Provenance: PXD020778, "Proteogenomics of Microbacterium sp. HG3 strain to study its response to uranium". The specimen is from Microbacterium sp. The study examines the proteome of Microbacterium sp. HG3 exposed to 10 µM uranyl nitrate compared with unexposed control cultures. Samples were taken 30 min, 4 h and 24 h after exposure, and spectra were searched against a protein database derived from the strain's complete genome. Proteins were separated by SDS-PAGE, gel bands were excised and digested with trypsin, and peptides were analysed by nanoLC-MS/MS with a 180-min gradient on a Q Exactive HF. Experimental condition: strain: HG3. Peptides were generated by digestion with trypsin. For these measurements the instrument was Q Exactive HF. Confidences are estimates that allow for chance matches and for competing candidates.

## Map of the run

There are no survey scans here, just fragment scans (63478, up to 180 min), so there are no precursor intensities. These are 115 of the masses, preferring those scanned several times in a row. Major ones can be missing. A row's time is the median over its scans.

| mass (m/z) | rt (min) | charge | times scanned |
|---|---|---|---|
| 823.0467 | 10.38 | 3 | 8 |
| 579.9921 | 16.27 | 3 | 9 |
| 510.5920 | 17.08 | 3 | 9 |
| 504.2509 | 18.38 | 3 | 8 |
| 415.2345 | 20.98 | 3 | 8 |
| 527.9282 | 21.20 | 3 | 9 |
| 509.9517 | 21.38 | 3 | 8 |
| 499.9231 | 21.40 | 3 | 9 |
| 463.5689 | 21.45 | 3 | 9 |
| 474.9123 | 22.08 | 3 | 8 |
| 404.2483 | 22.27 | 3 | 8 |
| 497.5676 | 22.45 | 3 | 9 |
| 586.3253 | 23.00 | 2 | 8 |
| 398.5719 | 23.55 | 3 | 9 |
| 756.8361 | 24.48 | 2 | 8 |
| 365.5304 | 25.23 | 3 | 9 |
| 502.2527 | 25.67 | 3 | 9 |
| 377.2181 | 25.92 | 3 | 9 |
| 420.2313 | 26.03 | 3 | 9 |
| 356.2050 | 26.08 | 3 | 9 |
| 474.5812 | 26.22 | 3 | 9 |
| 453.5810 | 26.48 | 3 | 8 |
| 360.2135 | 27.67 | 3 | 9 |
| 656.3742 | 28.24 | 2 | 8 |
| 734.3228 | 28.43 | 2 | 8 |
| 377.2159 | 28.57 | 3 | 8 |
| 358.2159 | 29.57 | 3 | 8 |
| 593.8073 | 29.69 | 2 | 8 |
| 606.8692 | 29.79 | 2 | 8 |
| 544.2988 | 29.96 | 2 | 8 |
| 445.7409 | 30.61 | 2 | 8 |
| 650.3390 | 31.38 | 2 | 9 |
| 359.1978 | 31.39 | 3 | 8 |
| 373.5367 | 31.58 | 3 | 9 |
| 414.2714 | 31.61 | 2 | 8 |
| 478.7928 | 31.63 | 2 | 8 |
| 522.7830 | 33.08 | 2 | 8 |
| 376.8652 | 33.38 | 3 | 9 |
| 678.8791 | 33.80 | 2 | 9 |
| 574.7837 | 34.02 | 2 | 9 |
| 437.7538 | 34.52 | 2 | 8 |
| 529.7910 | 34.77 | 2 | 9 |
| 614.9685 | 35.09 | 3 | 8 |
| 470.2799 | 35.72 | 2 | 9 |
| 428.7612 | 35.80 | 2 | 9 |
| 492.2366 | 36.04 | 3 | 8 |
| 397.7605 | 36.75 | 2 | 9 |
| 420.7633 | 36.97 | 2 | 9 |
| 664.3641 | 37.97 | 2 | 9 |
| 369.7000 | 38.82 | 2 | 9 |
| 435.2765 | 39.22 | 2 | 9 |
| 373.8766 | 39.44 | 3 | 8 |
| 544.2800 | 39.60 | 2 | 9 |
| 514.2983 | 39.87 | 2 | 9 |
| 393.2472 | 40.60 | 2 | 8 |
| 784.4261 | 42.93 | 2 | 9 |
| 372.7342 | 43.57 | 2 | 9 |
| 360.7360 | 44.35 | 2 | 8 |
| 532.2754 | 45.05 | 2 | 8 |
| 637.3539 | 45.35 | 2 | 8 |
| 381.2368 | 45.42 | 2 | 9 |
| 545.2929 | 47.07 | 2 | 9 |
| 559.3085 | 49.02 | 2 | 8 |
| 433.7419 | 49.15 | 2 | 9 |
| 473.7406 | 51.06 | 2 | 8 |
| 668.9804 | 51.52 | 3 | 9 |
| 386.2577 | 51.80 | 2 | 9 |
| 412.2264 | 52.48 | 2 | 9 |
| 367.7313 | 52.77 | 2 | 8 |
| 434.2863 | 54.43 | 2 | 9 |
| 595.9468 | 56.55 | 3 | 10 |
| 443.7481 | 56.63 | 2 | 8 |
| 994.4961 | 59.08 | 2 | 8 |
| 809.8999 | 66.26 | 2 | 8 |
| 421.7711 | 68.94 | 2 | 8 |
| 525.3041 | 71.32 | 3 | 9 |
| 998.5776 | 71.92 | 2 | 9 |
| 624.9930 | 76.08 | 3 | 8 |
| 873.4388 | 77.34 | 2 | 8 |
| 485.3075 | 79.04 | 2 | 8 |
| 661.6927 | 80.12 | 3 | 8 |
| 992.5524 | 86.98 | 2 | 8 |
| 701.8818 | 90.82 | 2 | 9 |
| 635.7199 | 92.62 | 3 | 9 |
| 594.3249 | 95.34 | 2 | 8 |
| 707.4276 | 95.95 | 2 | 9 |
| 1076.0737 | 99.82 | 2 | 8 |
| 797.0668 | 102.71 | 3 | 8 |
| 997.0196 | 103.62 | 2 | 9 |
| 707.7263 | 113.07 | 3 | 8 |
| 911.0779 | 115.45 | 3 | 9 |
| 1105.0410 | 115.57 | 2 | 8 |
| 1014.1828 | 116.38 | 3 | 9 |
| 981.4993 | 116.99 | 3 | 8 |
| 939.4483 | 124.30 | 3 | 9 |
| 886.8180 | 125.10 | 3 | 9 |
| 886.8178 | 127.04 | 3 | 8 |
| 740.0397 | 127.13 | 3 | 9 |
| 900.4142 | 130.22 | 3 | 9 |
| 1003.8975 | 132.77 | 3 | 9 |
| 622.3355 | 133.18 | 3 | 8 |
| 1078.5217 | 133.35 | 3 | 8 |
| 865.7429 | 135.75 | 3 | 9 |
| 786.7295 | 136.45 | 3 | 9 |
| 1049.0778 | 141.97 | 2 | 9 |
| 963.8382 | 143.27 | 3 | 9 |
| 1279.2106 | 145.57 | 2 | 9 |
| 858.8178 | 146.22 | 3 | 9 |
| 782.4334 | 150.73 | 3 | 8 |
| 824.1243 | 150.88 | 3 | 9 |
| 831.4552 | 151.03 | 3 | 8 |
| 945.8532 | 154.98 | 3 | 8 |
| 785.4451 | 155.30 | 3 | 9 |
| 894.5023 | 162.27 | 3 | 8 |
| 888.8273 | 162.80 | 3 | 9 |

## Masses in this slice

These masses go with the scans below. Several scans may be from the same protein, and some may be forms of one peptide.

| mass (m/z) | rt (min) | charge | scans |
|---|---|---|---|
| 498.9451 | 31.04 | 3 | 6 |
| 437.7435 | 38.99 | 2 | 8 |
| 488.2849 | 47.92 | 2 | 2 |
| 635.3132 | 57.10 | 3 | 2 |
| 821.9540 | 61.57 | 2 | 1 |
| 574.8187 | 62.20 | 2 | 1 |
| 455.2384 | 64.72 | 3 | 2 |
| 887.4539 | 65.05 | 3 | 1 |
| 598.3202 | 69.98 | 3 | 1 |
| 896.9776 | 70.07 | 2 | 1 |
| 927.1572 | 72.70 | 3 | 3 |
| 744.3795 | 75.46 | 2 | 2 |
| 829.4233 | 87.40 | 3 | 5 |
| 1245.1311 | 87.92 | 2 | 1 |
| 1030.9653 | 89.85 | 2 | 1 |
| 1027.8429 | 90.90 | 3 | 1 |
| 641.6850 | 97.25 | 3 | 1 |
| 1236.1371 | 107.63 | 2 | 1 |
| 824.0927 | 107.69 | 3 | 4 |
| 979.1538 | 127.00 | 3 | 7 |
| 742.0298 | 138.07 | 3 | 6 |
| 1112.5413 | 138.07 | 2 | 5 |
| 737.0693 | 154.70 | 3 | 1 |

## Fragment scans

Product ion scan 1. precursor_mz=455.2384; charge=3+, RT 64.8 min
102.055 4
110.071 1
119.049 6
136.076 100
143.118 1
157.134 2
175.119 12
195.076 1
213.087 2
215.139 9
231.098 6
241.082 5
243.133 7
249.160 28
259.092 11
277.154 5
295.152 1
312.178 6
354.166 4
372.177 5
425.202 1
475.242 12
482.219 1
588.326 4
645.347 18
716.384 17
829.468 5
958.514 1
Annotation:
175.119,y1 +R
312.178,y2 +H
475.242,y3 +Y
588.326,y4 +L
645.347,y5 +G
716.384,y6 +A
829.468,y7 +L
958.514,y8 +E
277.154,b2 +YL
295.152,y2-17
249.160,a2
215.139,int(LE-28)
231.098,int(EE-28)
241.082,int(EE-18)
243.133,int(LE)
259.092,int(EE)
354.166,int(LEE-18)
372.177,int(LEE)
102.055,imm E
110.071,imm H
136.076,imm Y
Proposed sequence: YLEELAGLYHR (99%)
From: Arginine--tRNA ligase (argS, A0AAD3X4N5, Microbacterium maritypicum)

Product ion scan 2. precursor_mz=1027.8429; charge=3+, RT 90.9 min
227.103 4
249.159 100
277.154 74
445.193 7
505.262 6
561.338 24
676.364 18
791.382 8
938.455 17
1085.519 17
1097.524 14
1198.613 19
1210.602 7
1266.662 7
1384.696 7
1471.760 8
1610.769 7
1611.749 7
Annotation:
561.338,y5
676.364,y6 +D
791.382,y7 +D
938.455,y8 +F
1085.519,y9 +F
1198.613,y10 +I
1384.696,y12 +AD
1610.769,y14 +PE
277.154,b2 +YL
505.262,b4 +LD
1471.760,b13
249.159,a2
227.103,int(PE)
445.193,int(LDTD)
Proposed sequence: YLLDTDVTTVGRHPEADIFFDDVTVSR (65%); or YLLDTDVTTVGRHPEADLFFDDVTVSR (25%)
From: FHA domain-containing protein (NMQ05_07060, A0ACD4B9E2, Microbacterium maritypicum)

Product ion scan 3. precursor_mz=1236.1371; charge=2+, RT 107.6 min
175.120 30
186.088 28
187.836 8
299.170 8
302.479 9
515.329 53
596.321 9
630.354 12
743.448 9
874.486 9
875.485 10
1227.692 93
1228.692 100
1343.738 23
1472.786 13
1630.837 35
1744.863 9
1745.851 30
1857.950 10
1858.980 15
Annotation:
175.120,y1 +R
515.329,y4 +QLV
630.354,y5 +D
743.448,y6 +I
874.486,y7 +M
1227.692,y10 +PQK
1744.863,y15
1857.950,y16 +L
186.088,b2 +AN
299.170,b3 +I
875.485,y7 M+1
1228.692,y10 M+1
1745.851,y15 M+1
Proposed sequence: ANINSLLDSAEDPQKMIDQLVR as its M+1 isotope (85%)
From: PspA/IM30 family protein (NMQ05_11045, A0ACD4B208, Microbacterium maritypicum)

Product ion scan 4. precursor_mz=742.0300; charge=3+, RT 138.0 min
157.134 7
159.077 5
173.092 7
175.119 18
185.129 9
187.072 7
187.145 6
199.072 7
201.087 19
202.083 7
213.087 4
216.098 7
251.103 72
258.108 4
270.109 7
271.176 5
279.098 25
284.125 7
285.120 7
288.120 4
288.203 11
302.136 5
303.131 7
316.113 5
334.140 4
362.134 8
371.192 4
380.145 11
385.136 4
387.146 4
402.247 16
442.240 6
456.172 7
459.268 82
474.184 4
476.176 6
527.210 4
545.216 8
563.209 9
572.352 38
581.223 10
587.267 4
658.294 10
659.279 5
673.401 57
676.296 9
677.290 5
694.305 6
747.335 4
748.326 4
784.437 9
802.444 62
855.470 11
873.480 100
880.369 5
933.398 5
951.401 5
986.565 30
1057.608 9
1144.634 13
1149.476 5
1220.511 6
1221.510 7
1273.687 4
Annotation:
175.119,y1 +R
288.203,y2 +L
402.247,y3 +N
459.268,y4 +G
572.352,y5 +I
673.401,y6 +T
802.444,y7 +E
873.480,y8 +A
986.565,y9 +I
1057.608,y10 +A
1144.634,y11 +S
1273.687,y12 +E
279.098,b2 +DY
380.145,b3 +T
581.223,b5 +NS
694.305,b6 +I
880.369,b8 +AD
951.401,b9 +A
271.176,y2-17
442.240,y4-17
784.437,y7-18
855.470,y8-18
362.134,b3-18
476.176,b4-18
563.209,b5-18
676.296,b6-18
747.335,b7-18
933.398,b9-18
1149.476,b11-18
1220.511,b12-18
251.103,a2
157.134,int(IA-28)
159.077,int(SA)
173.092,int(AE-28)
185.129,int(IA)
187.072,int(AD)
201.087,int(AE)
202.083,int(NS)
216.098,int(TN)
258.108,int(ADA)
270.109,int(AES-18)
284.125,int(AET-18)
285.120,int(TNS-18)
288.120,int(AES)
302.136,int(AET)
303.131,int(TNS)
316.113,int(DAE)
371.192,int(IADA)
1221.510,b12-18 M+1
Proposed sequence: DYTNSIADAESAIAETIGNLR (99%)
From: PspA/IM30 family protein (NMQ05_11045, A0ACD4B208, Microbacterium maritypicum)

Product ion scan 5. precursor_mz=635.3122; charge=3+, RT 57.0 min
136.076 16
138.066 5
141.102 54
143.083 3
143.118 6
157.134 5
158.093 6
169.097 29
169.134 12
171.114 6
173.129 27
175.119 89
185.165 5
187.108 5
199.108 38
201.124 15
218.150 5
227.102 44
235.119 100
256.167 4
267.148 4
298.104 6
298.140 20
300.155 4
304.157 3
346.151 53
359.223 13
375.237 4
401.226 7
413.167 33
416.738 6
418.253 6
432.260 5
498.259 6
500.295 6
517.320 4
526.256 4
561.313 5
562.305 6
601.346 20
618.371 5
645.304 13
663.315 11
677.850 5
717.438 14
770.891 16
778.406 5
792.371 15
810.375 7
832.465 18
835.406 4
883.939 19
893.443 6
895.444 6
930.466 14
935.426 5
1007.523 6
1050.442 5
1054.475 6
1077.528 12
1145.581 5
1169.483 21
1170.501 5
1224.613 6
Annotation:
175.119,y1 +R
418.253,y3 +SR
517.320,y4 +V
618.371,y5 +T
717.438,y6 +V
359.223,y6^2
832.465,y7 +D
416.738,y7^2
677.850,y11^2
770.891,y13^2 +AD
835.406,y14^2 +E
883.939,y15^2 +P
235.119,b2 +HP
663.315,b6
810.375,b7 +F
158.093,y1-17
401.226,y3-17
500.295,y4-17
601.346,y5-17
930.466,y8-17
1077.528,y9-17
1224.613,y10-17
346.151,b3-18
645.304,b6-18
792.371,b7-18
1054.475,b9-18
1169.483,b10-18
169.097,int(VS-18)
173.129,int(VT-28)
187.108,int(VS)
199.108,int(PE-28)
201.124,int(VT)
227.102,int(PE)
298.140,int(PEA)
300.155,int(ADI)
413.167,int(PEAD)
Proposed sequence: HPEADIFFDDVTVSRR (70%); or HPEADLFFDDVTVSRR (30%)
From: FHA domain-containing protein (NMQ05_07060, A0ACD4B9E2, Microbacterium maritypicum)

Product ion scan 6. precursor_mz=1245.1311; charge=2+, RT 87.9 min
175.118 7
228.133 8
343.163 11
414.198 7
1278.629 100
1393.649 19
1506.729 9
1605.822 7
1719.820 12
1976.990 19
Annotation:
1278.629,y11
1393.649,y12 +D
1506.729,y13 +L
1605.822,y14 +V
1719.820,y15 +N
1976.990,y18 +GSI
228.133,b2 +VQ
343.163,b3 +D
414.198,b4 +A
Proposed sequence: VQDAVGSINVLDPTSELGRFEDK (90%)
From: PspA/IM30 family protein (NMQ05_11045, A0ACD4B208, Microbacterium maritypicum)

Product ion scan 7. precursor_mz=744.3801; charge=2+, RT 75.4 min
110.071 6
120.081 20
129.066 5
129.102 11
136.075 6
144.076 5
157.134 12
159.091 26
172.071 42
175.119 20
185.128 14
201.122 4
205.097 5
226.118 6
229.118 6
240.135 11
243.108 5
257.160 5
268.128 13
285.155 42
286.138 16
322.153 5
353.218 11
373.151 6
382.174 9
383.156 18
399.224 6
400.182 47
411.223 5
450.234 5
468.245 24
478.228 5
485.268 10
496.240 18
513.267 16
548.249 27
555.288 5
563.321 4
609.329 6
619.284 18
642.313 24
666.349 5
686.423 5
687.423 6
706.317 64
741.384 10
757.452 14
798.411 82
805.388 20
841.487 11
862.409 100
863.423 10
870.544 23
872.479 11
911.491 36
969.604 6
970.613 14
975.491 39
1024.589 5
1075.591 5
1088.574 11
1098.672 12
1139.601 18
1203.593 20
Annotation:
322.153,y2 +RM[Oxidation]
548.249,y4 +PE
619.284,y5 +A
706.317,y6 +S
805.388,y7 +V
862.409,y8 +G
975.491,y9 +L
1088.574,y10 +L
1203.593,y11 +D
172.071,b2 +NG
285.155,b3 +L
400.182,b4 +D
513.267,b5 +L
555.288,y5-64
741.384,y7-64
798.411,y8-64
911.491,y9-64
1139.601,y11-64
268.128,b3-17
382.174,b4-18
383.156,b4-17
496.240,b5-17
666.349,b7-17
144.076,a2
257.160,a3
485.268,a5
201.122,int(LD-28)
229.118,int(LD)
286.138,int(GLD)
399.224,int(GLDL)
Proposed sequence: NGLDLLGVSAPERM[Oxidation] (99%)
From: Arginine--tRNA ligase (argS, A0AAD3X4N5, Microbacterium maritypicum)

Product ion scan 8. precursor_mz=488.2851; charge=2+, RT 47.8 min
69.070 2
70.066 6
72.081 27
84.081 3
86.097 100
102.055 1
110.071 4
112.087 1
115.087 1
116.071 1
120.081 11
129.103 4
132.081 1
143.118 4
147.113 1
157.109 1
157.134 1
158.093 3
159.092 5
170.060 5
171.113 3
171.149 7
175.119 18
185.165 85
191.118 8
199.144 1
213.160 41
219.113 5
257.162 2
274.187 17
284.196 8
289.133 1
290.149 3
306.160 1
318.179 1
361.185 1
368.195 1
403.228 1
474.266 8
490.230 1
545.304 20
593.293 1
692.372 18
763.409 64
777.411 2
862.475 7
Annotation:
175.119,y1 +R
274.187,y2 +V
403.228,y3 +E
474.266,y4 +A
545.304,y5 +A
692.372,y6 +F
763.409,y7 +A
862.475,y8 +V
213.160,b2 +IV
284.196,b3 +A
157.109,y1-18
158.093,y1-17
257.162,y2-17
185.165,a2
143.118,int(VA-28)
171.113,int(VA)
191.118,int(AF-28)
219.113,int(AF)
290.149,int(AFA)
318.179,int(VAF)
361.185,int(AFAA)
72.081,imm V
86.097,imm L/I
102.055,imm E
112.087,imm R-17
120.081,imm F
Proposed sequence: IVAFAAEVR (99%)
From: Arginine--tRNA ligase (argS, A0AAD3X4N5, Microbacterium maritypicum)

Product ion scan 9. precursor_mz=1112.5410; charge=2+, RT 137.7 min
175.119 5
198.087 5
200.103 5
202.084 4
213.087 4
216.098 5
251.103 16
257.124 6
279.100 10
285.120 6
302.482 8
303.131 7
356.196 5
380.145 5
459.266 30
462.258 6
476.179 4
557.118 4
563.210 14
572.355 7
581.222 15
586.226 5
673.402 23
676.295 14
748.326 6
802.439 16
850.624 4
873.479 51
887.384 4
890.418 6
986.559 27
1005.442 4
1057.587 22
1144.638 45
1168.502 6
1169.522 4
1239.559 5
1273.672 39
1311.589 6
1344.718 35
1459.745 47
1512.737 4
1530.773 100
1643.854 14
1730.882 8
The same neutral mass as scan 4, at another charge and at about the same time. Recurring here: that scan's y5, y6, y7, y8, y9, y10, y11 and y12.
Annotation:
175.119,y1 +R
459.266,y4 +GNL
572.355,y5 +I
673.402,y6 +T
802.439,y7 +E
873.479,y8 +A
986.559,y9 +I
1057.587,y10 +A
1144.638,y11 +S
1273.672,y12 +E
1344.718,y13 +A
1459.745,y14 +D
1530.773,y15 +A
1643.854,y16 +I
1730.882,y17 +S
279.100,b2 +DY
380.145,b3 +T
581.222,b5 +NS
1512.737,y15-18
476.179,b4-18
563.210,b5-18
676.295,b6-18
748.326,b7-17
251.103,a2
198.087,int(TN-18)
202.084,int(NS)
216.098,int(TN)
285.120,int(TNS-18)
303.131,int(TNS)
Proposed sequence: DYTNSIADAESAIAETIGNLR (99%)
From: PspA/IM30 family protein (NMQ05_11045, A0ACD4B208, Microbacterium maritypicum)

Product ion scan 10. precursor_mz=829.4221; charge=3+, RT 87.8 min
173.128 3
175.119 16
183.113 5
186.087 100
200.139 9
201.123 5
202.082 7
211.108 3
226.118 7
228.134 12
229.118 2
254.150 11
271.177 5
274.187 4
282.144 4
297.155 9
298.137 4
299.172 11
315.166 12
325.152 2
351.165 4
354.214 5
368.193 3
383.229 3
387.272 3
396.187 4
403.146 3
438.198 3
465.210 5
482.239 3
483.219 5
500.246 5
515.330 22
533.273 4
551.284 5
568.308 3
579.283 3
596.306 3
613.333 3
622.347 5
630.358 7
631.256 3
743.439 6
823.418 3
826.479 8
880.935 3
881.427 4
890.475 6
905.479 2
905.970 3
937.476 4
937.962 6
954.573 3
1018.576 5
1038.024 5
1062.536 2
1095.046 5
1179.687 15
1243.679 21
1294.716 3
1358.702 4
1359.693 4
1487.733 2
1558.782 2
Annotation:
175.119,y1 +R
274.187,y2 +V
387.272,y3 +L
515.330,y4 +Q
630.358,y5 +D
743.439,y6 +I
890.475,y7 +M[Oxidation]
1018.576,y8 +K
1243.679,y10 +PQ
622.347,y10^2
1358.702,y11 +D
1487.733,y12 +E
1558.782,y13 +A
823.418,y14^2 +S
880.935,y15^2 +D
937.476,y16^2 +L
186.087,b2 +AN
299.172,b3 +I
500.246,b5 +NS
613.333,b6 +L
826.479,y7-64
954.573,y8-64
1179.687,y10-64
1294.716,y11-64
282.144,b3-17
396.187,b4-17
482.239,b5-18
483.219,b5-17
596.306,b6-17
271.177,a3
173.128,int(SL-28)
183.113,int(SL-18)
200.139,int(NI-28)
201.123,int(SL)
202.082,int(NS)
226.118,int(PQ)
228.134,int(NI)
229.118,int(LD)
297.155,int(INS-18)
315.166,int(INS)
354.214,int(PQK)
403.146,int(DSAE)
Proposed sequence: ANINSLLDSAEDPQKM[Oxidation]IDQLVR (99%)
From: PspA/IM30 family protein (NMQ05_11045, A0ACD4B208, Microbacterium maritypicum)

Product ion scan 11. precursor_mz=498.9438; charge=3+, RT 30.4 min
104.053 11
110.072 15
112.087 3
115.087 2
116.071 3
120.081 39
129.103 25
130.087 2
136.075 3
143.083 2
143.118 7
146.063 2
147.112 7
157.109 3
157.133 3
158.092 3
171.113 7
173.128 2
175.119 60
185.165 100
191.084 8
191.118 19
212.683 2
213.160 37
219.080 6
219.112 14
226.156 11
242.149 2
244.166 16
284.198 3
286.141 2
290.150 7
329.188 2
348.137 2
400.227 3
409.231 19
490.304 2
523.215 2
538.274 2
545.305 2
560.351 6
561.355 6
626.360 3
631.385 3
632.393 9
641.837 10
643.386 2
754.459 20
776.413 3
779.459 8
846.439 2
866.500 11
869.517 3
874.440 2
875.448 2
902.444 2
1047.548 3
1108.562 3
Compared with scan 8, this peptide measures about 519.25 Da heavier. Recurring here: scan 8's b2, b3 and y1.
Annotation:
175.119,y1 +R
409.231,y3 +PH
538.274,y4 +E
641.837,y11^2
213.160,b2 +IV
284.198,b3 +A
157.109,y1-18
158.092,y1-17
776.413,y6-17
185.165,a2
115.087,int(AA-28)
143.083,int(AA)
143.118,int(VA-28)
171.113,int(VA)
191.118,int(AF-28)
219.112,int(AF)
290.150,int(AFA)
110.072,imm H
112.087,imm R-17
120.081,imm F
Proposed sequence: IVAFAAEVREPHR (90%)
From: Arginine--tRNA ligase (argS, A0AAD3X4N5, Microbacterium maritypicum)

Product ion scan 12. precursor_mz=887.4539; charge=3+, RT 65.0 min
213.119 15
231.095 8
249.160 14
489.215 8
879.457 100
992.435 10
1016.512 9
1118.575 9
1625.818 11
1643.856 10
Annotation:
879.457,y7
1016.512,y8 +H
1643.856,b14
1625.818,b14-18
Proposed sequence: GLPEDLLRQDEYLTHPVFHSHR as its M+1 isotope (60%)

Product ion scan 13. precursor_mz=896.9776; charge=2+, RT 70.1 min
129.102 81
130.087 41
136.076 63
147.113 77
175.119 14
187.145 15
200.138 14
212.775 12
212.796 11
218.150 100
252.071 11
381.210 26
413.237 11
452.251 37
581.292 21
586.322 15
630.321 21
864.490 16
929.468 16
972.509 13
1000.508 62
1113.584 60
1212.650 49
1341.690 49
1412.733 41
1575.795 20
Annotation:
147.113,y1 +K
218.150,y2 +A
381.210,y3 +Y
452.251,y4 +A
581.292,y5 +E
864.490,y8 +ALV
630.321,b6
929.468,b9 +EAV
1000.508,b10 +A
1113.584,b11 +L
1212.650,b12 +V
1341.690,b13 +E
1412.733,b14 +A
1575.795,b15 +Y
129.102,y1-18
130.087,y1-17
200.138,y2-18
187.145,a2
972.509,a10
413.237,int(ALVE)
136.076,imm Y
Proposed sequence: LTGRSDEAVALVEAYAK (99%)

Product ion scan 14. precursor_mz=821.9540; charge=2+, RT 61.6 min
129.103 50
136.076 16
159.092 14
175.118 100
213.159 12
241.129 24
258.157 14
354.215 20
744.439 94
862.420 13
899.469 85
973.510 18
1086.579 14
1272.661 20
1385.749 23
Annotation:
175.118,y1 +R
744.439,y7
973.510,y9 +ND
1086.579,y10 +L
1272.661,y11 +W
1385.749,y12 +L
258.157,b2 +TR
899.469,b7
241.129,b2-17
354.215,b3-17
213.159,int(VL)
159.092,imm W
Proposed sequence: TRLWLNDATGQVLR (90%)
From: Arginine--tRNA ligase (argS, A0AAD3X4N5, Microbacterium maritypicum)

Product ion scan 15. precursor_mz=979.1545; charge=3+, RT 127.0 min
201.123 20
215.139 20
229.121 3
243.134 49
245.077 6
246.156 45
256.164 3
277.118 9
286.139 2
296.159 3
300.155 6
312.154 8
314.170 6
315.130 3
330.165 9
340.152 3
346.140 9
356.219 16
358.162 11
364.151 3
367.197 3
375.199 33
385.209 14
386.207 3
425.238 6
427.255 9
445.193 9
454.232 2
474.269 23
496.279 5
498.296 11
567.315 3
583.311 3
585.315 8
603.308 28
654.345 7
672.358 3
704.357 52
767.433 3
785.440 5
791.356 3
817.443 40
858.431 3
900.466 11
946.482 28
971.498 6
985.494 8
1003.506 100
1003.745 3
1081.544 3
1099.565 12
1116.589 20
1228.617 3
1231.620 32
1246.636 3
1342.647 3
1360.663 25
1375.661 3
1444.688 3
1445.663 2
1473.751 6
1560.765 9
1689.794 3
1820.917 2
Annotation:
246.156,y2 +AR
375.199,y3 +E
474.269,y4 +V
603.308,y5 +E
704.357,y6 +T
817.443,y7 +L
946.482,y8 +E
1003.506,y9 +G
1116.589,y10 +L
1231.620,y11 +D
1360.663,y12 +E
1473.751,y13 +L
1560.765,y14 +S
1689.794,y15 +E
243.134,b2 +IE
356.219,b3 +L
427.255,b4 +A
498.296,b5 +A
672.358,b7 +SS
785.440,b8 +L
900.466,b9 +D
971.498,b10 +A
1099.565,b11 +Q
1246.636,b12 +F
1375.661,b13 +E
229.121,y4-17^2
985.494,y9-18
1342.647,y12-18
567.315,b6-18
654.345,b7-18
767.433,b8-18
1081.544,b11-18
1228.617,b12-18
1444.688,b14-18
1445.663,b14-17
215.139,a2
201.123,int(SL)
245.077,int(ED)
256.164,int(LAA)
277.118,int(FE)
286.139,int(DLG)
296.159,int(ELA-18)
300.155,int(LDA)
312.154,int(ESL-18)
314.170,int(ELA)
315.130,int(DAQ)
330.165,int(ESL)
340.152,int(LED-18)
346.140,int(FES-18)
358.162,int(LED)
364.151,int(FES)
385.209,int(ELAA)
445.193,int(SLED)
Proposed sequence: IELAASSLDAQFESLEDLGELTEVEAR (99%)
From: PspA/IM30 family protein (NMQ05_11045, A0ACD4B208, Microbacterium maritypicum)

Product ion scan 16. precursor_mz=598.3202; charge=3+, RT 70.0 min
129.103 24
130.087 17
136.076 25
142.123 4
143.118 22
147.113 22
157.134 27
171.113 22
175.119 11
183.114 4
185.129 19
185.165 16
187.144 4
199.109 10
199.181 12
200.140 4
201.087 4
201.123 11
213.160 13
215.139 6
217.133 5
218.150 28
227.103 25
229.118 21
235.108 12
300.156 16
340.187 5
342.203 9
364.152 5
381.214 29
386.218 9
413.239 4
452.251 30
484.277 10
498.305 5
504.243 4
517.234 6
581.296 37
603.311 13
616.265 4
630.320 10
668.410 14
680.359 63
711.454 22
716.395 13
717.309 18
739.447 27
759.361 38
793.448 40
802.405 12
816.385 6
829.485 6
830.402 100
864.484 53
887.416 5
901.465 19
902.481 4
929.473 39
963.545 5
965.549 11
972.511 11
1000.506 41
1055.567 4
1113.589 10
The same neutral mass as scan 13, in a different charge state and at about the same time. The peaks in common include scan 13's b10, b11, y1, y2, y3, y4, y5 and y8.
Annotation:
147.113,y1 +K
218.150,y2 +A
381.214,y3 +Y
452.251,y4 +A
581.296,y5 +E
680.359,y6 +V
793.448,y7 +L
864.484,y8 +A
963.545,y9 +V
215.139,b2 +LT
630.320,b6
759.361,b7 +E
830.402,b8 +A
929.473,b9 +V
1000.506,b10 +A
1113.589,b11 +L
129.103,y1-18
130.087,y1-17
200.140,y2-18
201.123,y2-17
187.144,a2
802.405,a8
972.511,a10
143.118,int(AV-28)
157.134,int(AL-28)
171.113,int(AV)
185.129,int(AL)
185.165,int(LV-28)
201.087,int(EA)
213.160,int(LV)
229.118,int(VE)
235.108,int(AY)
300.156,int(EAV)
342.203,int(LVE)
364.152,int(EAY)
413.239,int(ALVE)
136.076,imm Y
Proposed sequence: LTGRSDEAVALVEAYAK (99%)

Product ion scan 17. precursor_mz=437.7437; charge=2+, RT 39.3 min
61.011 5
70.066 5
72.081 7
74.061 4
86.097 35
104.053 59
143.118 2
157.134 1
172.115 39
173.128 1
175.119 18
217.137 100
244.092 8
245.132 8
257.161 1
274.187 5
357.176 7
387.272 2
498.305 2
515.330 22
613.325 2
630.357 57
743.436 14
Relative to scan 10, this peptide measures about 1611.77 Da lighter. Shared peaks include that scan's y1, y2, y3, y4, y5 and y6.
Annotation:
175.119,y1 +R
274.187,y2 +V
387.272,y3 +L
515.330,y4 +Q
630.357,y5 +D
743.436,y6 +I
245.132,b2 +MI
257.161,y2-17
498.305,y4-17
613.325,y5-17
217.137,a2
244.092,int(DQ)
357.176,int(IDQ)
72.081,imm V
86.097,imm L/I
104.053,imm M
Proposed sequence: MIDQLVR (98%)
From: PspA/IM30 family protein (NMQ05_11045, A0ACD4B208, Microbacterium maritypicum)

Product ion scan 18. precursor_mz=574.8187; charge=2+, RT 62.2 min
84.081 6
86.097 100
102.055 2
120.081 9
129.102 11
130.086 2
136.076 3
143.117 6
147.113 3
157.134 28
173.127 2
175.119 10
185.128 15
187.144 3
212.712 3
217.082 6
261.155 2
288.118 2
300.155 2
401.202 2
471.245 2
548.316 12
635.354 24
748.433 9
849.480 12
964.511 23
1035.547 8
Annotation:
175.119,y1 +R
548.316,y4 +PYL
635.354,y5 +S
748.433,y6 +L
849.480,y7 +T
964.511,y8 +D
1035.547,y9 +A
185.128,b2 +LA
300.155,b3 +D
401.202,b4 +T
157.134,a2
217.082,int(DT)
288.118,int(ADT)
86.097,imm L/I
136.076,imm Y
Proposed sequence: LADTLSPYLR (99%)
From: Spermatogenesis-associated protein 20-like TRX domain-containing protein (MLI01_06670, A0A4Y4B502, Microbacterium maritypicum)

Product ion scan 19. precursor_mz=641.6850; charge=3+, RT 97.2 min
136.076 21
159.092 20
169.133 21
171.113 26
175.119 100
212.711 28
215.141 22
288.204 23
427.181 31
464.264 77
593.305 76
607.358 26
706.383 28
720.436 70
Annotation:
175.119,y1 +R
464.264,y4 +AFA
593.305,y5 +E
706.383,y6 +L
171.113,b2 +GI
607.358,b6
720.436,b7 +L
427.181,int(PVDD)
Proposed sequence: GIISHVLPVDDALEAFAR (90%)

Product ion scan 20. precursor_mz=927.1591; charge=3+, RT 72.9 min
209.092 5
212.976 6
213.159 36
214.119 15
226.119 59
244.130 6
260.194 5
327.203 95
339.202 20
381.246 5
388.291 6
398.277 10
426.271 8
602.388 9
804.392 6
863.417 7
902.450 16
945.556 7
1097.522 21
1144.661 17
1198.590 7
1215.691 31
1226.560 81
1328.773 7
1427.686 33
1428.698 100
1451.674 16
Annotation:
260.194,y2 +LK
388.291,y3 +K
602.388,y5 +VD
945.556,y8 +TEI
1144.661,y10 +AQ
1215.691,y11 +A
1328.773,y12 +I
1097.522,b11
1226.560,b12 +E
1451.674,b14 +PQ
339.202,int(PQI)
Proposed sequence: [Gln->pyro-Glu]-QISAEREATGAEPQIAAQTEIVDKLK (90%)
From: PspA/IM30 family protein (NMQ05_11045, A0ACD4B208, Microbacterium maritypicum)
Looks chimeric with: IVNVPEDLAPDELTAEK (2+, m/z 926.98): b2 213.159, b3 327.203, b4 426.271, y8 902.450, y13 1427.686

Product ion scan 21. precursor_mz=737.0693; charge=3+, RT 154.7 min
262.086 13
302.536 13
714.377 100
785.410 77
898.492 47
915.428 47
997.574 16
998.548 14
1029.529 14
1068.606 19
Annotation:
714.377,y6
785.410,y7 +A
898.492,y8 +L
997.574,y9 +V
1068.606,y10 +A
262.086,b2 +M[Oxidation]N
915.428,b9
Proposed sequence: M[Oxidation]NPETLAAALLAVLAPIAEER (90%)
From: Arginine--tRNA ligase (argS, A0AAD3X4N5, Microbacterium maritypicum)

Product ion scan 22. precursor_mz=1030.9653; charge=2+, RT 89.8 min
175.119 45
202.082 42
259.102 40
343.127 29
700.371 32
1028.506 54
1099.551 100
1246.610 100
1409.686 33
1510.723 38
Annotation:
700.371,y5
1028.506,y9
1099.551,y10 +A
1246.610,y11 +F
1409.686,y12 +Y
1510.723,y13 +T
202.082,b2 +SN
259.102,b3 +G
Proposed sequence: SNGEYTYFAADAAYYLNK (90%)
From: Arginine--tRNA ligase (argS, A0AAD3X4N5, Microbacterium maritypicum)

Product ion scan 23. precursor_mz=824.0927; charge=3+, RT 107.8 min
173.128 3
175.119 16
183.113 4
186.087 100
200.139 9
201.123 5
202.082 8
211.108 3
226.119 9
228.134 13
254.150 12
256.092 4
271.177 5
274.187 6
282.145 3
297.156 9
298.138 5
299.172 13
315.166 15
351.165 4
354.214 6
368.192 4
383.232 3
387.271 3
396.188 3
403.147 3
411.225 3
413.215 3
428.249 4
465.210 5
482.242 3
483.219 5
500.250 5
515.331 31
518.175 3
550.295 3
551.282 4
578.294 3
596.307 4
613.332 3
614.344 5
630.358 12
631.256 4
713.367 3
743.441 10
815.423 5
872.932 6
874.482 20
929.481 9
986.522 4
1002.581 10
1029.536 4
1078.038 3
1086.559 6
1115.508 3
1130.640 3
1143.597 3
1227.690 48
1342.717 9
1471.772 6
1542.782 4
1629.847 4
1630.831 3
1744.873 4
Against scan 10, the neutral mass is about 15.99 Da lighter. Recurring here: scan 10's b5, b6, y1, y2, y3, y4, y5 and y6. Shifted by that mass, divided by the ion's charge: that scan's y7 to 874.482, y8 to 1002.581, y10 to 1227.690, y10^2 to 614.344, y11 to 1342.717.
Annotation:
175.119,y1 +R
274.187,y2 +V
387.271,y3 +L
515.331,y4 +Q
630.358,y5 +D
743.441,y6 +I
874.482,y7 +M
1002.581,y8 +K
1130.640,y9 +Q
1227.690,y10 +P
614.344,y10^2
1342.717,y11 +D
1471.772,y12 +E
1542.782,y13 +A
1629.847,y14 +S
815.423,y14^2
1744.873,y15 +D
872.932,y15^2
929.481,y16^2 +L
1029.536,y18^2 +SL
1086.559,y19^2 +N
186.087,b2 +AN
299.172,b3 +I
413.215,b4 +N
500.250,b5 +S
613.332,b6 +L
1078.038,y19-17^2
282.145,b3-17
396.188,b4-17
482.242,b5-18
483.219,b5-17
596.307,b6-17
271.177,a3
173.128,int(SL-28)
183.113,int(SL-18)
200.139,int(NI-28)
201.123,int(SL)
202.082,int(NS)
226.119,int(PQ)
228.134,int(NI)
297.156,int(INS-18)
315.166,int(INS)
354.214,int(PQK)
403.147,int(DSAE)
428.249,int(INSL)
713.367,int(PQKMID)
Proposed sequence: ANINSLLDSAEDPQKMIDQLVR (99%)
From: PspA/IM30 family protein (NMQ05_11045, A0ACD4B208, Microbacterium maritypicum)

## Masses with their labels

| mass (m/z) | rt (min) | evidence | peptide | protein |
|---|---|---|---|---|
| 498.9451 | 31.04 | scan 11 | IVAFAAEVREPHR | argS |
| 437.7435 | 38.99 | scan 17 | MIDQLVR | PspA/IM30 family protein (A0ACD4B208) |
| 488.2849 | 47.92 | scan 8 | IVAFAAEVR | argS |
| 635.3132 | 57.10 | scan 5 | HPEADIFFDDVTVSRR (I or L uncertain) | FHA domain-containing protein (A0ACD4B9E2) |
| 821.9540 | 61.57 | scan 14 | TRLWLNDATGQVLR | argS |
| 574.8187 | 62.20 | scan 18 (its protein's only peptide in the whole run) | LADTLSPYLR | Spermatogenesis-associated protein 20-like TRX domain-containing protein (A0A4Y4B502) (rests on one peptide) |
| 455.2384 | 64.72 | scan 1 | YLEELAGLYHR | argS |
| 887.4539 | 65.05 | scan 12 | GLPEDLLRQDEYLTHPVFHSHR as its M+1 isotope (uncertain) | - |
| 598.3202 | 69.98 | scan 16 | LTGRSDEAVALVEAYAK | - |
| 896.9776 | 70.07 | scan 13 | LTGRSDEAVALVEAYAK | - |
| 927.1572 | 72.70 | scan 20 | [Gln->pyro-Glu]-QISAEREATGAEPQIAAQTEIVDKLK | PspA/IM30 family protein (A0ACD4B208) |
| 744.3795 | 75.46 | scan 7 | NGLDLLGVSAPERM[Oxidation] | argS |
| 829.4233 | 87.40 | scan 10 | ANINSLLDSAEDPQKM[Oxidation]IDQLVR | PspA/IM30 family protein (A0ACD4B208) |
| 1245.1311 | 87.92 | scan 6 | VQDAVGSINVLDPTSELGRFEDK | PspA/IM30 family protein (A0ACD4B208) |
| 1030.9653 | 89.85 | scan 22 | SNGEYTYFAADAAYYLNK | argS |
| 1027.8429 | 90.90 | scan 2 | YLLDTDVTTVGRHPEADIFFDDVTVSR (I or L uncertain) | FHA domain-containing protein (A0ACD4B9E2) |
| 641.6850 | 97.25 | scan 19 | GIISHVLPVDDALEAFAR | - |
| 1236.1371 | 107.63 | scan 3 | ANINSLLDSAEDPQKMIDQLVR as its M+1 isotope | PspA/IM30 family protein (A0ACD4B208) |
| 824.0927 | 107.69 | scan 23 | ANINSLLDSAEDPQKMIDQLVR | PspA/IM30 family protein (A0ACD4B208) |
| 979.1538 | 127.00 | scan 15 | IELAASSLDAQFESLEDLGELTEVEAR | PspA/IM30 family protein (A0ACD4B208) |
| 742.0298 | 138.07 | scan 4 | DYTNSIADAESAIAETIGNLR | PspA/IM30 family protein (A0ACD4B208) |
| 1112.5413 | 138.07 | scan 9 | DYTNSIADAESAIAETIGNLR | PspA/IM30 family protein (A0ACD4B208) |
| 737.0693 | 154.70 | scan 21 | M[Oxidation]NPETLAAALLAVLAPIAEER | argS |

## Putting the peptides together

- Scans 1, 7, 8, 11, 14, 21 and 22: 7 peptides of Arginine--tRNA ligase (argS, A0AAD3X4N5, Microbacterium maritypicum). These scans cover residues 1-21, 309-326, 480-492, 496-506 and 527-554 of its 554 residues.
- Scans 2 and 5: 2 peptides of FHA domain-containing protein (NMQ05_07060, A0ACD4B9E2, Microbacterium maritypicum). These scans cover residues 73-100 of its 161 residues.
- Scans 3, 4, 6, 9, 10, 15, 17, 20 and 23: 6 peptides of PspA/IM30 family protein (NMQ05_11045, A0ACD4B208, Microbacterium maritypicum). These scans cover residues 16-58, 111-136, 169-191 and 203-229 of its 247 residues.